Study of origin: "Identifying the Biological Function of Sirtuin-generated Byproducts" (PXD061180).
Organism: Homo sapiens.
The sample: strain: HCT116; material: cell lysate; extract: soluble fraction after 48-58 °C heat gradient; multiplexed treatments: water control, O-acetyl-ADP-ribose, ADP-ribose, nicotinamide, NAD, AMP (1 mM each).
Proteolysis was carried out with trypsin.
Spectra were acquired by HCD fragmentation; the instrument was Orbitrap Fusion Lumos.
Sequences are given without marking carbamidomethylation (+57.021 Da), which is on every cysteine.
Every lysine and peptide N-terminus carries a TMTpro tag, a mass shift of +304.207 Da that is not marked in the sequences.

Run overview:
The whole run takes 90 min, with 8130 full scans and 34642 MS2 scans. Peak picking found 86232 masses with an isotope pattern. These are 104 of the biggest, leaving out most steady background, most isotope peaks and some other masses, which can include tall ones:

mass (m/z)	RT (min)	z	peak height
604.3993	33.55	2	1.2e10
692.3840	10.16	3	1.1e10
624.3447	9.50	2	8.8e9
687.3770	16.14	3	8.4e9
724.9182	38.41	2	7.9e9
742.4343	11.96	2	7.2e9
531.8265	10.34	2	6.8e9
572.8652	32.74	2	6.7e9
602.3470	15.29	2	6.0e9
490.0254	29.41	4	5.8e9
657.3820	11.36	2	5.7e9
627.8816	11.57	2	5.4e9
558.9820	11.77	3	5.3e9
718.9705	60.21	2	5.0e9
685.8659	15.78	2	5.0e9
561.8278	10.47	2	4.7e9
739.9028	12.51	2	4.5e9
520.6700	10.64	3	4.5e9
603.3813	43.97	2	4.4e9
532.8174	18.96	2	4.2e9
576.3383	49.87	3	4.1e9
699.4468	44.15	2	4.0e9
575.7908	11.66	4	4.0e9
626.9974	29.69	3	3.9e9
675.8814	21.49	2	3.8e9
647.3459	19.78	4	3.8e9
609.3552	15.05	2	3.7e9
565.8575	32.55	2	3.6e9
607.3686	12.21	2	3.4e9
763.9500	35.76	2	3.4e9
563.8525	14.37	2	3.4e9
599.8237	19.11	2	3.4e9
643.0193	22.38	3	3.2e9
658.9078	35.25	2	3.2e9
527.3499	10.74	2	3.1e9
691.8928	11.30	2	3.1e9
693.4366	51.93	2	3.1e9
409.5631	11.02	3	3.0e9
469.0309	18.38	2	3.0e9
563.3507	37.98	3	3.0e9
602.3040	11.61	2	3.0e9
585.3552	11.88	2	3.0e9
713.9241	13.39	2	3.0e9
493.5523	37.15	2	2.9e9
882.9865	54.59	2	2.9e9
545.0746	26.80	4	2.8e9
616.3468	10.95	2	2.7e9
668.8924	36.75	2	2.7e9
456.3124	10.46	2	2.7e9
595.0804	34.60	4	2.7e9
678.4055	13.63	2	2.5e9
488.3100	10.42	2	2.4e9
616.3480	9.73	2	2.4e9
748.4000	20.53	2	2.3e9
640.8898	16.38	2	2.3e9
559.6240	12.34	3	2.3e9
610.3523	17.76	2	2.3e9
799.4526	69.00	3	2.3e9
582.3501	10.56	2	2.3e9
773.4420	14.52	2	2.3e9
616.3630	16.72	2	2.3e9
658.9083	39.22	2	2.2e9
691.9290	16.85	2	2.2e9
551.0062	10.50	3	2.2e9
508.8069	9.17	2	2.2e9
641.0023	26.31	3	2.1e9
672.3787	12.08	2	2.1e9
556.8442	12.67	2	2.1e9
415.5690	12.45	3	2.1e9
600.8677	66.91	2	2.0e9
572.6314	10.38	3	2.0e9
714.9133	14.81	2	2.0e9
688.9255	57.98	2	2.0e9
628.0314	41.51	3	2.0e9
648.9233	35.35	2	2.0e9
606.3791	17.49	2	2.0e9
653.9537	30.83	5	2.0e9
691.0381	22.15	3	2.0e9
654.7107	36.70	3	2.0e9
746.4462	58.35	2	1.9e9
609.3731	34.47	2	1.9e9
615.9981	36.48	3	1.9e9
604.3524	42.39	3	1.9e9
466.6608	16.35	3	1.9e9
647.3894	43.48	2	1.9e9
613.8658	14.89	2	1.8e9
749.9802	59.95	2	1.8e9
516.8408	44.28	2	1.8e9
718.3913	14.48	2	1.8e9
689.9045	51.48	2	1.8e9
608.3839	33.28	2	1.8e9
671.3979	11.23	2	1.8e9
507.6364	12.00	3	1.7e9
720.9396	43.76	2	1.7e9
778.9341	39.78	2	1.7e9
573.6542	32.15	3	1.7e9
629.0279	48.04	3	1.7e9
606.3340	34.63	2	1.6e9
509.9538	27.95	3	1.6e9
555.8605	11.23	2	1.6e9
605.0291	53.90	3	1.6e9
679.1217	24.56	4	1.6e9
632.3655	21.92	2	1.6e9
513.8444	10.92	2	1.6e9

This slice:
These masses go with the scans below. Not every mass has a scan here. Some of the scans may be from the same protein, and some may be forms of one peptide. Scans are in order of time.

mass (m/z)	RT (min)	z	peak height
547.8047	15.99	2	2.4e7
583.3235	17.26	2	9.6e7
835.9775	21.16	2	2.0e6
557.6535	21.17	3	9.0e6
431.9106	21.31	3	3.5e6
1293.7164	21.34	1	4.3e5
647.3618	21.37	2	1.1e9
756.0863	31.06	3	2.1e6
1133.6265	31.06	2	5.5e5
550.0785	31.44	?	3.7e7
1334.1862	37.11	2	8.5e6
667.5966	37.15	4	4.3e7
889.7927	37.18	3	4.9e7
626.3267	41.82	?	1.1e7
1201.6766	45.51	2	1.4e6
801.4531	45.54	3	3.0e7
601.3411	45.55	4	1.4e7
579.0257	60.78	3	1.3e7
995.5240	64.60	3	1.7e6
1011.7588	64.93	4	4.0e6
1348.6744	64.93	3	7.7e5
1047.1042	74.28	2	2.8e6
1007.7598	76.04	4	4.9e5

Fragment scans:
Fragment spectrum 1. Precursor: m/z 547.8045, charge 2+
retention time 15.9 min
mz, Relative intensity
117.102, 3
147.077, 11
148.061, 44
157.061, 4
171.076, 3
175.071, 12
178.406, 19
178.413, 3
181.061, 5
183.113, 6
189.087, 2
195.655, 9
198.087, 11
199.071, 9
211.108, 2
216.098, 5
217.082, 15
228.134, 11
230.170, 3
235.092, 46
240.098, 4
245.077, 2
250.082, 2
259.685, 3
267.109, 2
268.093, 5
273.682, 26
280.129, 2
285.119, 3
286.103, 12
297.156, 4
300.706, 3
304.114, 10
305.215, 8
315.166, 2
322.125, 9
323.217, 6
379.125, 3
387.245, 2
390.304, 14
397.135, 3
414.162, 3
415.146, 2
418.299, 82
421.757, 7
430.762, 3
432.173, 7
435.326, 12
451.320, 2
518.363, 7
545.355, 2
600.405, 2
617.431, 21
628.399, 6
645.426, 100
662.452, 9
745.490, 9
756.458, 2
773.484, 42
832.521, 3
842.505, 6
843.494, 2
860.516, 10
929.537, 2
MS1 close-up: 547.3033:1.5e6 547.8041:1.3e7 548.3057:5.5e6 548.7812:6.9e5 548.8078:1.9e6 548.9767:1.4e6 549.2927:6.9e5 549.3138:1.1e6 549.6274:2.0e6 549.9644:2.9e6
Best hit: IQVQSSE
Conf.: 98%
Source protein: A-kinase anchor protein 12 (AKAP12, Q02952)
Peak identities: y1 at 148.061 | y2 at 235.092 | y3 at 322.125 | b1 at 418.299 | b3 at 645.426 | b4 at 773.484 | b5 at 860.516 | y2-H2O at 217.082 | y3-H2O at 304.114 | y4-H2O at 432.173 | b3-NH3 at 628.399 | b4-NH3 at 756.458 | b5-H2O at 842.505 | b5-NH3 at 843.494 | b6-H2O at 929.537 | a1 at 390.304 | a2 at 518.363 | a3 at 617.431 | a4 at 745.490 | a5 at 832.521 | int(SS-CO) at 147.077 | int(SS-H2O) at 157.061 | int(SS) at 175.071 | int(QS-H2O) at 198.087 | int(QS) at 216.098 | int(QV) at 228.134 | int(VQS-H2O) at 297.156 | int(VQS) at 315.166 | intact tag at 305.215

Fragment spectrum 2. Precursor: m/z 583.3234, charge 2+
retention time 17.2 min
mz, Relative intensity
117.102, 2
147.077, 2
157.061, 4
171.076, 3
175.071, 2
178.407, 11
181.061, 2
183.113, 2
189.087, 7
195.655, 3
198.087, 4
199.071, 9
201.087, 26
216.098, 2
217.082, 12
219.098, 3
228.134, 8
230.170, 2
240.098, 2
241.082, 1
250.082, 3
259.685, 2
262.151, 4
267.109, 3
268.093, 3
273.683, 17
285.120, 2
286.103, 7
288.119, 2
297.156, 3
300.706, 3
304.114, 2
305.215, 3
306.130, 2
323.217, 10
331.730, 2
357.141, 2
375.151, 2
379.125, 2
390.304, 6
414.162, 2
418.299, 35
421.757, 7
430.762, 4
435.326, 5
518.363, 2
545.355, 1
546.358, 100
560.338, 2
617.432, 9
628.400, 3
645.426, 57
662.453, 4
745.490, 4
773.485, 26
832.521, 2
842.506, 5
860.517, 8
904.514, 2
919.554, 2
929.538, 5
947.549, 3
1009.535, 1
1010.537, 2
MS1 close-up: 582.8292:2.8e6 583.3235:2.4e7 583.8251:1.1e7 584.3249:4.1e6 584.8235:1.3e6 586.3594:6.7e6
Relative to scan 1, the neutral mass is about 71.04 Da heavier. The peaks in common include scan 1's b1, b3, b4 and b5. Moved by the same mass: that scan's y1 to 219.098 (y2 here), y2 to 306.130 (y3 here).
Best hit: IQVQSSEA
Conf.: 99%
Source protein: A-kinase anchor protein 12 (AKAP12, Q02952)
Peak identities: y2 at 219.098 | y3 at 306.130 | b1 at 418.299 | b2 at 546.358 | b3 at 645.426 | b4 at 773.485 | b5 at 860.517 | b6 at 947.549 | y2-H2O at 201.087 | y3-H2O at 288.119 | y4-H2O at 375.151 | b3-NH3 at 628.400 | b5-H2O at 842.506 | b6-H2O at 929.538 | a1 at 390.304 | a2 at 518.363 | a3 at 617.432 | a4 at 745.490 | a5 at 832.521 | a6 at 919.554 | int(SS-CO) at 147.077 | int(SS-H2O) at 157.061 | int(SS) at 175.071 | int(SE-CO) at 189.087 | int(QS-H2O) at 198.087 | int(SE-H2O) at 199.071 | int(QS) at 216.098 | int(SE) at 217.082 | int(QV) at 228.134 | int(SSE-H2O) at 286.103 | int(SSE) at 304.114 | intact tag at 305.215

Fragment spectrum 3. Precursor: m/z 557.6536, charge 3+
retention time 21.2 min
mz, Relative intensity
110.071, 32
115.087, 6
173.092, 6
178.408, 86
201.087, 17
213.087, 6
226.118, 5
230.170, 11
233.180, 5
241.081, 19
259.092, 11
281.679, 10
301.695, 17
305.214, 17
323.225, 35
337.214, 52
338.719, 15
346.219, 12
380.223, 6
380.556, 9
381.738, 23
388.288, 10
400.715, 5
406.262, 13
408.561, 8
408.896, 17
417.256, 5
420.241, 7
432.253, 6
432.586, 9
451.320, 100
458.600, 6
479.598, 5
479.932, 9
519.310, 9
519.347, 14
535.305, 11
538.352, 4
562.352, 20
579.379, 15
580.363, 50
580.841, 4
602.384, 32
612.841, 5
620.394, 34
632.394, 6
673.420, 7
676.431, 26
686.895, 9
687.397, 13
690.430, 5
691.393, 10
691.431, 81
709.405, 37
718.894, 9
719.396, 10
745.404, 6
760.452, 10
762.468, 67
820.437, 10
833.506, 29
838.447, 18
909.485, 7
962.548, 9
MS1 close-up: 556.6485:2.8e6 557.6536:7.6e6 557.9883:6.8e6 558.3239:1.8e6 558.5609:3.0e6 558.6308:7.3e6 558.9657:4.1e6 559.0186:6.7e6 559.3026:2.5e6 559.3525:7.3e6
Best hit: TLTAAAEEEK
Conf.: 99%
Source protein: A-kinase anchor protein 12 (AKAP12, Q02952)
Peak identities: y1 at 451.320 | y2 at 580.363 | y3 at 709.405 | y4 at 838.447 | y5 at 909.485 | b1 at 406.262 | b2 at 519.347 | b3 at 620.394 | b4 at 691.431 | b5 at 762.468 | b6 at 833.506 | b7 at 962.548 | y2-H2O at 562.352 | y2-H2O 2+ at 281.679 | y3-H2O at 691.393 | y4-H2O at 820.437 | b3-H2O at 602.384 | b4-H2O at 673.420 | int(TA) at 173.092 | int(AE) at 201.087 | int(EE-H2O) at 241.081 | int(EE) at 259.092 | intact tag at 305.214

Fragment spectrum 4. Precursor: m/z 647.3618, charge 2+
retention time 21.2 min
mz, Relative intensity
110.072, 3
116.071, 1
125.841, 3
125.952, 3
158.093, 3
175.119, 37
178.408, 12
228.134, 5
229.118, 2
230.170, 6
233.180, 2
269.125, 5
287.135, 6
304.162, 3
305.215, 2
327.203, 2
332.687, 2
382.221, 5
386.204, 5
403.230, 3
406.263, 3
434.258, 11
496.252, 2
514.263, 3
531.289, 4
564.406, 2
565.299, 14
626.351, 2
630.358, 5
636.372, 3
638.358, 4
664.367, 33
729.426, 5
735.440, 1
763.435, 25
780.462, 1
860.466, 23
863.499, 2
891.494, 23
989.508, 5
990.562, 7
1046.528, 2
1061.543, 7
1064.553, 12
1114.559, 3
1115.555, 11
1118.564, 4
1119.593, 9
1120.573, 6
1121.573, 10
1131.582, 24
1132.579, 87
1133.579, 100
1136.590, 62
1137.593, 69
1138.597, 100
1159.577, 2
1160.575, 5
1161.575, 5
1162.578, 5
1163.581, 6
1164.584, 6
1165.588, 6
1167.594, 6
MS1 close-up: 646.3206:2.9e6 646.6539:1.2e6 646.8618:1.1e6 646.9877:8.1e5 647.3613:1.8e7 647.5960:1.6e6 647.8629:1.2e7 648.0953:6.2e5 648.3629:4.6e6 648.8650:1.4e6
Best hit: EMVVQVER
Conf.: 99%
Source protein: A-kinase anchor protein 12 (AKAP12, Q02952)
Peak identities: y1 at 175.119 | y2 at 304.162 | y3 at 403.230 | y4 at 531.289 | y5 at 630.358 | y6 at 729.426 | y7 at 860.466 | b1 at 434.258 | b2 at 565.299 | b3 at 664.367 | b4 at 763.435 | b5 at 891.494 | b6 at 990.562 | y1-NH3 at 158.093 | y2-NH3 at 287.135 | y3-NH3 at 386.204 | y4-NH3 at 514.263 | a1 at 406.263 | a3 at 636.372 | a4 at 735.440 | a5 at 863.499 | p-H2O 2+ at 638.358 | int(VVQ) at 327.203 | intact tag at 305.215

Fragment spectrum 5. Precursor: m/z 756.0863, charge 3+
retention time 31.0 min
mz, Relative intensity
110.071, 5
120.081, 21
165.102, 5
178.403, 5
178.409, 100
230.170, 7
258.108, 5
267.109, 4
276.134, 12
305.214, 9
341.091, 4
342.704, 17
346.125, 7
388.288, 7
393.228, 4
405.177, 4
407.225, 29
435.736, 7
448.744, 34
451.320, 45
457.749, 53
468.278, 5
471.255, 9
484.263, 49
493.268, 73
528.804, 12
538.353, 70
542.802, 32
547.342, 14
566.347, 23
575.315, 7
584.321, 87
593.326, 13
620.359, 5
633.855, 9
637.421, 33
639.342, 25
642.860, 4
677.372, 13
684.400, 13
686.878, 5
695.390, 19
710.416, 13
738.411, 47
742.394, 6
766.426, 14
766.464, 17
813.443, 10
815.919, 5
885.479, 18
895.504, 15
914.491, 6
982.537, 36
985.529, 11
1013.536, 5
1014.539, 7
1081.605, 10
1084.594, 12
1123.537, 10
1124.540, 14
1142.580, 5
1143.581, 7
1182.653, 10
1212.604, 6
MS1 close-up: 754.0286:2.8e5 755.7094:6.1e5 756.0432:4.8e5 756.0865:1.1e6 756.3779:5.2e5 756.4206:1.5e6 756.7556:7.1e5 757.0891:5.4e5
Best hit: LEHETAVTVSEEVSK
Conf.: 99%
Source protein: A-kinase anchor protein 12 (AKAP12, Q02952)
Peak identities: y1 at 451.320 | y2 at 538.353 | y3 at 637.421 | y4 at 766.464 | y5 at 895.504 | y6 at 982.537 | y7 at 1081.605 | y8 at 1182.653 | b2 at 547.342 | b3 at 684.400 | b3 2+ at 342.704 | b4 at 813.443 | b4 2+ at 407.225 | b5 at 914.491 | b5 2+ at 457.749 | b6 at 985.529 | b6 2+ at 493.268 | b7 at 1084.594 | b7 2+ at 542.802 | b8 2+ at 593.326 | b9 2+ at 642.860 | b5-H2O 2+ at 448.744 | b6-H2O 2+ at 484.263 | b8-H2O 2+ at 584.321 | b9-H2O 2+ at 633.855 | b10-H2O 2+ at 677.372 | int(EH) at 267.109 | int(SEE) at 346.125 | imm. H at 110.071 | intact tag at 305.214

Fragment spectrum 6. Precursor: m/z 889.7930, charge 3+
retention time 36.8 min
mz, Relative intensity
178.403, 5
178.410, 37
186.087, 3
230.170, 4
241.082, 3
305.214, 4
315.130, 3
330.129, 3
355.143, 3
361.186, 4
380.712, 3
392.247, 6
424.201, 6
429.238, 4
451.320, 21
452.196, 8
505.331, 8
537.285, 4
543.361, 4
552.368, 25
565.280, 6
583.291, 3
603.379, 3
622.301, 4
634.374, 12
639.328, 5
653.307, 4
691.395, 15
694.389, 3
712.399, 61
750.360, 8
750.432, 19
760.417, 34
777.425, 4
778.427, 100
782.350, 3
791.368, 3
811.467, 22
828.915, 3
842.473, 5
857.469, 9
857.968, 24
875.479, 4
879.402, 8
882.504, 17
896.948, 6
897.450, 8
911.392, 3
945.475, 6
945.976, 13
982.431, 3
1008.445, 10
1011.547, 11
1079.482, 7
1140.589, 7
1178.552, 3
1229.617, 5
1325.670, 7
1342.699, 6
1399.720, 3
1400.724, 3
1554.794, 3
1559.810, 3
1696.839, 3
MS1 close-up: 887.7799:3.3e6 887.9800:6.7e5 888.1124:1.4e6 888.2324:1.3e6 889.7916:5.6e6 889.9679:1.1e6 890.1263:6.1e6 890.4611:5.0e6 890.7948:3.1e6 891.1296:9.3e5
Best hit: SLEGSPPPCLGQEEAVCTK
Conf.: 99%
Source protein: A-kinase anchor protein 12 (AKAP12, Q02952)
Peak identities: y1 at 451.320 | y2 at 552.368 | y3 at 712.399 | y4 at 811.467 | y5 at 882.504 | y6 at 1011.547 | y7 at 1140.589 | y9 at 1325.670 | y13 2+ at 896.948 | y14 2+ at 945.475 | b1 at 392.247 | b2 at 505.331 | b3 at 634.374 | b4 at 691.395 | b5 at 778.427 | b6 at 875.479 | b9 at 1229.617 | b10 at 1342.699 | b11 at 1399.720 | y3-H2O at 694.389 | b5-H2O at 760.417 | b6-H2O at 857.469 | a5 at 750.432 | int(GQ) at 186.087 | int(GQE) at 315.130 | int(EEA) at 330.129 | int(PPC) at 355.143 | int(PPPC) at 452.196 | int(PPPCL) at 565.280 | int(PPPCLG) at 622.301 | int(PPCLGQ) at 653.307 | intact tag at 305.214 | y13 2+ isotope at 897.450 | y14 2+ isotope at 945.976 | b11 isotope at 1400.724

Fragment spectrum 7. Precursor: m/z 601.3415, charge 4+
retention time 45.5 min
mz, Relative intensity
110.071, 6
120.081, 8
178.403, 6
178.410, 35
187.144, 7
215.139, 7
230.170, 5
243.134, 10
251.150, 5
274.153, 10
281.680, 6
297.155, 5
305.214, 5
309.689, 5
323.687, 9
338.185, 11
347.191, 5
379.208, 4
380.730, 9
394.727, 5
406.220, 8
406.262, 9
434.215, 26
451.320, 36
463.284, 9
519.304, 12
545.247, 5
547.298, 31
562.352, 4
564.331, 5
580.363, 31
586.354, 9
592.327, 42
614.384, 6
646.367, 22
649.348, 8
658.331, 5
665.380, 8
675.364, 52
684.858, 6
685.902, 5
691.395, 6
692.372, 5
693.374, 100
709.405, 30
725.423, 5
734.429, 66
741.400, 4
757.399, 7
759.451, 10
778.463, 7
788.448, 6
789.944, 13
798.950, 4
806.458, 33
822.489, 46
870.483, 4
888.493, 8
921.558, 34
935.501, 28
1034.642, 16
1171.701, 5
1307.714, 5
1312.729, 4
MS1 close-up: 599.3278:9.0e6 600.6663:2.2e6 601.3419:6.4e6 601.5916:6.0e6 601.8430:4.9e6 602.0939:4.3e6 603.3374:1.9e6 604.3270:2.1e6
Best hit: TGETLEPAGAHLVLEEK
Conf.: 99%
Source protein: A-kinase anchor protein 12 (AKAP12, Q02952)
Peak identities: y1 at 451.320 | y2 at 580.363 | y3 at 709.405 | y4 at 822.489 | y5 at 921.558 | y6 at 1034.642 | y7 at 1171.701 | y7 2+ at 586.354 | y10 2+ at 685.902 | y11 2+ at 734.429 | y12 2+ at 798.950 | b1 at 406.262 | b2 at 463.284 | b3 at 592.327 | b4 at 693.374 | b5 at 806.458 | b6 at 935.501 | b11 2+ at 684.858 | b12 2+ at 741.400 | y2-H2O at 562.352 | y2-H2O 2+ at 281.680 | y3-H2O at 691.395 | y3-NH3 at 692.372 | y11-H2O 2+ at 725.423 | y12-H2O 2+ at 789.944 | b4-H2O at 675.364 | b5-H2O at 788.448 | a3 at 564.331 | a4 at 665.380 | a5 at 778.463 | int(TL-CO) at 187.144 | int(TL) at 215.139 | int(LE) at 243.134 | int(HL) at 251.150 | int(PAGA) at 297.155 | int(GAHL) at 379.208 | int(PAGAH) at 434.215 | int(PAGAHL) at 547.298 | imm. H at 110.071 | intact tag at 305.214

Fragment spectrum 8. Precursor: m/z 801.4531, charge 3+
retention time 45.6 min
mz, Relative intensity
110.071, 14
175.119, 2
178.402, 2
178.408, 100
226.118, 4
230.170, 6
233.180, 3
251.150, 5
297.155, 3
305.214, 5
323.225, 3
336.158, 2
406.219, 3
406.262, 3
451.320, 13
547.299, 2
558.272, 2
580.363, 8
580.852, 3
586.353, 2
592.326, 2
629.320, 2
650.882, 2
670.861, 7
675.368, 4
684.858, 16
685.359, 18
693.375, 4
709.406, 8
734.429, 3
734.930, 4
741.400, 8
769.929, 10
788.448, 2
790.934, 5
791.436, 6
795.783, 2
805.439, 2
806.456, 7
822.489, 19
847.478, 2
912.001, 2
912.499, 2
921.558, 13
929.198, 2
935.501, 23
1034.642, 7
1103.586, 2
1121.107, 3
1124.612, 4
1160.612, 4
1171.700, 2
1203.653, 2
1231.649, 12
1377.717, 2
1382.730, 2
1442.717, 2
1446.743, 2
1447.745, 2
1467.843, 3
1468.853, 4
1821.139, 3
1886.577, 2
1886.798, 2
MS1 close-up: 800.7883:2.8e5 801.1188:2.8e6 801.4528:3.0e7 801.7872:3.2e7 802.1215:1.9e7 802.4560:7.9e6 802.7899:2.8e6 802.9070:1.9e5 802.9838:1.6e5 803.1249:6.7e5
Same neutral mass as scan 7, at another charge and at about the same time. The peaks in common include that scan's y2, y3, y4, y5, y6, y7, y7 2+ and y11 2+.
Best hit: TGETLEPAGAHLVLEEK
Conf.: 99%
Source protein: A-kinase anchor protein 12 (AKAP12, Q02952)
Peak identities: y1 at 451.320 | y2 at 580.363 | y3 at 709.406 | y4 at 822.489 | y5 at 921.558 | y6 at 1034.642 | y7 at 1171.700 | y7 2+ at 586.353 | y11 at 1467.843 | y11 2+ at 734.429 | b1 at 406.262 | b3 at 592.326 | b4 at 693.375 | b5 at 806.456 | b6 at 935.501 | b8 at 1103.586 | b9 at 1160.612 | b10 at 1231.649 | b11 2+ at 684.858 | b12 2+ at 741.400 | b13 2+ at 790.934 | b14 2+ at 847.478 | b15 2+ at 912.001 | b4-H2O at 675.368 | b5-H2O at 788.448 | a10 at 1203.653 | p-NH3 3+ at 795.783 | int(PAG) at 226.118 | int(HL) at 251.150 | int(PAGA) at 297.155 | int(PAGAHL) at 547.299 | imm. H at 110.071 | intact tag at 305.214 | b11 2+ isotope at 685.359 | y11 2+ isotope at 734.930 | b13 2+ isotope at 791.436 | b15 2+ isotope at 912.499 | y11 isotope at 1468.853

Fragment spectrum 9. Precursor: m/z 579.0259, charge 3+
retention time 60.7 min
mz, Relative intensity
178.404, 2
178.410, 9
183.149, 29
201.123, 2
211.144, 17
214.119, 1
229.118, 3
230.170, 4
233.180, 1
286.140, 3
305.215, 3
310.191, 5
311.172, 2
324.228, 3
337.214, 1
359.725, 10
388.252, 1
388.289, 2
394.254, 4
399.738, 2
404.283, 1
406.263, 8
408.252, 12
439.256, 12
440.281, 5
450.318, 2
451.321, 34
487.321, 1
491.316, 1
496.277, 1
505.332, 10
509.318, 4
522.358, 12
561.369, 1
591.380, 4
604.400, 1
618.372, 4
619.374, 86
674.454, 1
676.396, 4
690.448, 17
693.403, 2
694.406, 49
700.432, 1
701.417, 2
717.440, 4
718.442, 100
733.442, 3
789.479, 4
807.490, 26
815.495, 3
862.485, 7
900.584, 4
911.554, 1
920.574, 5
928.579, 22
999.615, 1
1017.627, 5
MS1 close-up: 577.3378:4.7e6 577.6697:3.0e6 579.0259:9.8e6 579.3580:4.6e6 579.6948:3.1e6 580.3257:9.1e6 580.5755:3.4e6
Best hit: TVNVPIIDGAK
Conf.: 99%
Source protein: A-kinase anchor protein 12 (AKAP12, Q02952)
Peak identities: y1 at 451.321 | y2 at 522.358 | y4 at 694.406 | y5 at 807.490 | y6 at 920.574 | y7 at 1017.627 | y7 2+ at 509.318 | b1 at 406.263 | b2 at 505.332 | b3 at 619.374 | b4 at 718.442 | b5 at 815.495 | b6 at 928.579 | y3-H2O at 561.369 | y4-H2O at 676.396 | y5-H2O at 789.479 | y7-H2O at 999.615 | b2-H2O at 487.321 | b4-H2O at 700.432 | b4-NH3 at 701.417 | b6-NH3 at 911.554 | a3 at 591.380 | a4 at 690.448 | a6 at 900.584 | int(PI-CO) at 183.149 | int(ID-CO) at 201.123 | int(PI) at 211.144 | int(VN) at 214.119 | int(ID) at 229.118 | int(IDG) at 286.140 | int(NVP) at 311.172 | int(PII) at 324.228 | int(PIID) at 439.256 | int(PIIDG) at 496.277 | intact tag at 305.215

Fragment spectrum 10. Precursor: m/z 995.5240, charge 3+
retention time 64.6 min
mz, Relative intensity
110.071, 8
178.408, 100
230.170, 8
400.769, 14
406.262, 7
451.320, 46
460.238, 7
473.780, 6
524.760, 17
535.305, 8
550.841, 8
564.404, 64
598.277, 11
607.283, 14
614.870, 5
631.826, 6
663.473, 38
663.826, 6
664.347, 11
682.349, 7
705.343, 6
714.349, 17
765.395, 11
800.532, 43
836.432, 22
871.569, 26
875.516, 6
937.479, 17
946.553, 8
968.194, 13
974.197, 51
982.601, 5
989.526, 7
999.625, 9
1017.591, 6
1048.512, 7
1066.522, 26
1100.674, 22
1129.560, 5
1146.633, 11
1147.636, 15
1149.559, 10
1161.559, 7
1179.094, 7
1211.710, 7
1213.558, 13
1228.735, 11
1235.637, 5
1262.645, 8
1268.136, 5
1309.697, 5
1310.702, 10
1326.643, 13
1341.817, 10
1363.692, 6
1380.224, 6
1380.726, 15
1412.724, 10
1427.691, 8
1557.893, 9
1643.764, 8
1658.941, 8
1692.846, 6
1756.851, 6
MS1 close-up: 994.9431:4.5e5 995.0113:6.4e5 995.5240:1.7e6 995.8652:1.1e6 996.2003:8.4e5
Best hit: TEETATEM[Oxidation]LTSELQTQAHVIK
Conf.: 90%
Source protein: A-kinase anchor protein 12 (AKAP12, Q02952)
Peak identities: y1 at 451.320 | y2 at 564.404 | y3 at 663.473 | y4 at 800.532 | y4 2+ at 400.769 | y5 at 871.569 | y6 at 999.625 | y7 at 1100.674 | y7 2+ at 550.841 | y8 at 1228.735 | y8 2+ at 614.870 | y9 at 1341.817 | y11 at 1557.893 | y12 at 1658.941 | b1 at 406.262 | b2 at 535.305 | b3 at 664.347 | b4 at 765.395 | b5 at 836.432 | b6 at 937.479 | b7 at 1066.522 | b8 at 1213.558 | b9 at 1326.643 | b10 at 1427.691 | b12 at 1643.764 | b13 at 1756.851 | b18 2+ at 1161.559 | y6-NH3 at 982.601 | y8-NH3 at 1211.710 | b7-H2O at 1048.512 | b8-CH4SO at 1149.559 | b9-CH4SO at 1262.645 | b10-CH4SO at 1363.692 | b13-CH4SO at 1692.846 | p-CH4SO 3+ at 974.197 | p-H2O 3+ at 989.526 | imm. H at 110.071

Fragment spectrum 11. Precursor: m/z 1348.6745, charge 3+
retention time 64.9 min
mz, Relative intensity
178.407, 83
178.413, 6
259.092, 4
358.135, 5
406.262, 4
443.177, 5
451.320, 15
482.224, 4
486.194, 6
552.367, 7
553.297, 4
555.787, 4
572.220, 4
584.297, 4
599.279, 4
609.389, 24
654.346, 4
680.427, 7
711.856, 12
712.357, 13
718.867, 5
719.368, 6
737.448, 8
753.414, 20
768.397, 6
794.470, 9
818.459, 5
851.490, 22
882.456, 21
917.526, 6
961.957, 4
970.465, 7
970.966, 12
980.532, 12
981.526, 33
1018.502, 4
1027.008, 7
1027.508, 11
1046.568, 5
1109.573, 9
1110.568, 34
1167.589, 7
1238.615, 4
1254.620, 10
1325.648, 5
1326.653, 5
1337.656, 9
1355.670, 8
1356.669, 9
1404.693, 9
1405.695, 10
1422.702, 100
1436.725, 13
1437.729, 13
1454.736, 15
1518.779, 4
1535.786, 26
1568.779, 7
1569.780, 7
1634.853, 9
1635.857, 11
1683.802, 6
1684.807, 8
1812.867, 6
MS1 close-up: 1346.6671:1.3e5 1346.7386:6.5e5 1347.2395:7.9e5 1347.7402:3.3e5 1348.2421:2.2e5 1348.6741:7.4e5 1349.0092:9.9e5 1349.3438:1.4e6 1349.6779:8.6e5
Best hit: TM[Oxidation]TVEVEGSTVNDQQLEEVVLPSEEEGGGAGTK
Conf.: 99%
Source protein: A-kinase anchor protein 12 (AKAP12, Q02952)
Peak identities: y1 at 451.320 | y2 at 552.367 | y3 at 609.389 | y4 at 680.427 | y5 at 737.448 | y6 at 794.470 | y7 at 851.490 | y8 at 980.532 | y9 at 1109.573 | y10 at 1238.615 | y11 at 1325.648 | y12 at 1422.702 | y12 2+ at 711.856 | y13 at 1535.786 | y13 2+ at 768.397 | y14 at 1634.853 | b1 at 406.262 | b2 at 553.297 | b3 at 654.346 | b4 at 753.414 | b5 at 882.456 | b6 at 981.526 | b7 at 1110.568 | b8 at 1167.589 | b9 at 1254.620 | b10 at 1355.670 | b11 at 1454.736 | b12 at 1568.779 | b13 at 1683.802 | y12-H2O at 1404.693 | b5-CH4SO at 818.459 | b6-CH4SO at 917.526 | b7-CH4SO at 1046.568 | b10-H2O at 1337.656 | b11-H2O at 1436.725 | int(EE) at 259.092 | int(NDQ) at 358.135 | int(PSEE) at 443.177 | int(NDQQ) at 486.194 | int(PSEEE) at 572.220 | y12 2+ isotope at 712.357 | y11 isotope at 1326.653 | b10 isotope at 1356.669 | y12-H2O isotope at 1405.695 | b11-H2O isotope at 1437.729 | b12 isotope at 1569.780 | y14 isotope at 1635.857 | b13 isotope at 1684.807

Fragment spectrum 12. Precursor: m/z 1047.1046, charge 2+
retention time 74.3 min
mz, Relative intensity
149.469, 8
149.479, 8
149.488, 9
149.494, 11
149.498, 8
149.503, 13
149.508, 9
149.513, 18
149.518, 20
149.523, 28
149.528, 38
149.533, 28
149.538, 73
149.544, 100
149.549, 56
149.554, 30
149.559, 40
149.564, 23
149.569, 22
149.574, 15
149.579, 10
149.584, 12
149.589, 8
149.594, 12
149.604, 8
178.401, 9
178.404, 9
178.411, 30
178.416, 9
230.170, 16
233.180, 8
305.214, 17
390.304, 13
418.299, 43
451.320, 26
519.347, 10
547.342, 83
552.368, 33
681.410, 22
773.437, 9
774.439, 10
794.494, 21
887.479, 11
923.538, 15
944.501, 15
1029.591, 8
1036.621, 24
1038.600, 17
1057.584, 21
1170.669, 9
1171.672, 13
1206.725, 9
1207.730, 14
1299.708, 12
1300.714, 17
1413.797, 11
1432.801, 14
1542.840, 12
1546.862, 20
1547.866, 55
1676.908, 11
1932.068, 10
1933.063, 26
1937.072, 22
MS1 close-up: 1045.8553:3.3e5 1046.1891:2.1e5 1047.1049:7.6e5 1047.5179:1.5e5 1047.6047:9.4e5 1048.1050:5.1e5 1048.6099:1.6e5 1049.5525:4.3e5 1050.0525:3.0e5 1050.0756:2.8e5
Best hit: LEPENGILELETK
Conf.: 99%
Source protein: A-kinase anchor protein 12 (AKAP12, Q02952)
Peak identities: y1 at 451.320 | y2 at 552.368 | y3 at 681.410 | y4 at 794.494 | y5 at 923.538 | y6 at 1036.621 | y8 at 1206.725 | y11 at 1546.862 | b1 at 418.299 | b2 at 547.342 | b4 at 773.437 | b5 at 887.479 | b6 at 944.501 | b7 at 1057.584 | b8 at 1170.669 | b9 at 1299.708 | a1 at 390.304 | a2 at 519.347 | a7 at 1029.591 | intact tag at 305.214 | b8 isotope at 1171.672 | y8 isotope at 1207.730 | b9 isotope at 1300.714

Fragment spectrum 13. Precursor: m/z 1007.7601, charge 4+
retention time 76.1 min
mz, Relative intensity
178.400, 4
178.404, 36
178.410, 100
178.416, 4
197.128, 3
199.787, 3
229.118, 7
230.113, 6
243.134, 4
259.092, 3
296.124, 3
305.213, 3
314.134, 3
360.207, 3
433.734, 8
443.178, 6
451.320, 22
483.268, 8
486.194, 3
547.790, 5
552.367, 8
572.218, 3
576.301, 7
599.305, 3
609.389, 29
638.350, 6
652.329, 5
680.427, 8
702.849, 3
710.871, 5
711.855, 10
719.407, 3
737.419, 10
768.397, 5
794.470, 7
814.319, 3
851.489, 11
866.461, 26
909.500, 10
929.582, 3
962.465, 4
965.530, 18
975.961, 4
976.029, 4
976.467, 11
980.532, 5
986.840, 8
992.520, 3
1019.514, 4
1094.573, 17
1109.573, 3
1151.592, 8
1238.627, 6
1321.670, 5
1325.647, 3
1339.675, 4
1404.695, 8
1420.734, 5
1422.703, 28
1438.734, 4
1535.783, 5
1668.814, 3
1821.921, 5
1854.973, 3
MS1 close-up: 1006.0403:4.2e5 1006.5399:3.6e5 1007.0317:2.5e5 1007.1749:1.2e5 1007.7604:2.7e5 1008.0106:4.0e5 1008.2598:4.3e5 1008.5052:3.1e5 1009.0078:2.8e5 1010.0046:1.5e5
Relative to scan 11, the neutral mass is about 15.99 Da lighter. Shared peaks include that scan's y7, y8, y9, y11, y12, y12 2+, y13 and y13 2+. Shifted by that mass: scan 11's b3 to 638.350, b4 to 737.419, b5 to 866.461, b6 to 965.530, b7 to 1094.573.
Best hit: TMTVEVEGSTVNDQQLEEVVLPSEEEGGGAGTK
Conf.: 99%
Source protein: A-kinase anchor protein 12 (AKAP12, Q02952)
Peak identities: y1 at 451.320 | y2 at 552.367 | y3 at 609.389 | y4 at 680.427 | y6 at 794.470 | y7 at 851.489 | y8 at 980.532 | y9 at 1109.573 | y11 at 1325.647 | y12 at 1422.703 | y12 2+ at 711.855 | y13 at 1535.783 | y13 2+ at 768.397 | b3 at 638.350 | b4 at 737.419 | b5 at 866.461 | b6 at 965.530 | b7 at 1094.573 | b8 at 1151.592 | b9 at 1238.627 | b10 at 1339.675 | b11 at 1438.734 | y12-H2O at 1404.695 | y12-H2O 2+ at 702.849 | b4-H2O at 719.407 | b10-H2O at 1321.670 | b11-H2O at 1420.734 | int(VE) at 229.118 | int(AGT) at 230.113 | int(LE) at 243.134 | int(EE) at 259.092 | int(PSE-H2O) at 296.124 | int(PSE) at 314.134 | int(PSEE) at 443.178 | int(NDQQ) at 486.194 | int(PSEEE) at 572.218 | intact tag at 305.213

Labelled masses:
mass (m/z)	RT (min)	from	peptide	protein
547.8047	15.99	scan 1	IQVQSSE	AKAP12
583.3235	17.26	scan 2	IQVQSSEA	AKAP12
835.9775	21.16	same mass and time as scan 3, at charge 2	TLTAAAEEEK	AKAP12
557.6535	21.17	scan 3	TLTAAAEEEK	AKAP12
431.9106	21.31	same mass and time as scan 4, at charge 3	EMVVQVER	AKAP12
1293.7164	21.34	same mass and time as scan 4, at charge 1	EMVVQVER	AKAP12
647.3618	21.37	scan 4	EMVVQVER	AKAP12
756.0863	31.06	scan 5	LEHETAVTVSEEVSK	AKAP12
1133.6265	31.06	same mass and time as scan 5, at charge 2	LEHETAVTVSEEVSK	AKAP12
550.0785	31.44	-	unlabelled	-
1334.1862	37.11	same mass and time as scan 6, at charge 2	SLEGSPPPCLGQEEAVCTK	AKAP12
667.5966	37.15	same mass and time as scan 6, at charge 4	SLEGSPPPCLGQEEAVCTK	AKAP12
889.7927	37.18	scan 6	SLEGSPPPCLGQEEAVCTK	AKAP12
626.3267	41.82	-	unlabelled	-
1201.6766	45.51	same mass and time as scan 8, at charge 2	TGETLEPAGAHLVLEEK	AKAP12
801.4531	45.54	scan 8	TGETLEPAGAHLVLEEK	AKAP12
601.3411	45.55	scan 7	TGETLEPAGAHLVLEEK	AKAP12
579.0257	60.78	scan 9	TVNVPIIDGAK	AKAP12
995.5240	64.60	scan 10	TEETATEM[Oxidation]LTSELQTQAHVIK	AKAP12
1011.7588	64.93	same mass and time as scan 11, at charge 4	TM[Oxidation]TVEVEGSTVNDQQLEEVVLPSEEEGGGAGTK	AKAP12
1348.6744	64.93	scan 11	TM[Oxidation]TVEVEGSTVNDQQLEEVVLPSEEEGGGAGTK	AKAP12
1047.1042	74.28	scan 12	LEPENGILELETK	AKAP12
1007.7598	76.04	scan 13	TMTVEVEGSTVNDQQLEEVVLPSEEEGGGAGTK	AKAP12

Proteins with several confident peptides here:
- Scans 1, 2, 3, 4, 5, 6, 7, 8, 9, 10, 11, 12 and 13: 11 peptides of A-kinase anchor protein 12 (AKAP12, Q02952). These scans cover residues 1336-1343, 1358-1372, 1377-1387, 1391-1417, 1420-1429, 1440-1456, 1533-1545, 1564-1584 and 1641-1673 of its 1782 residues.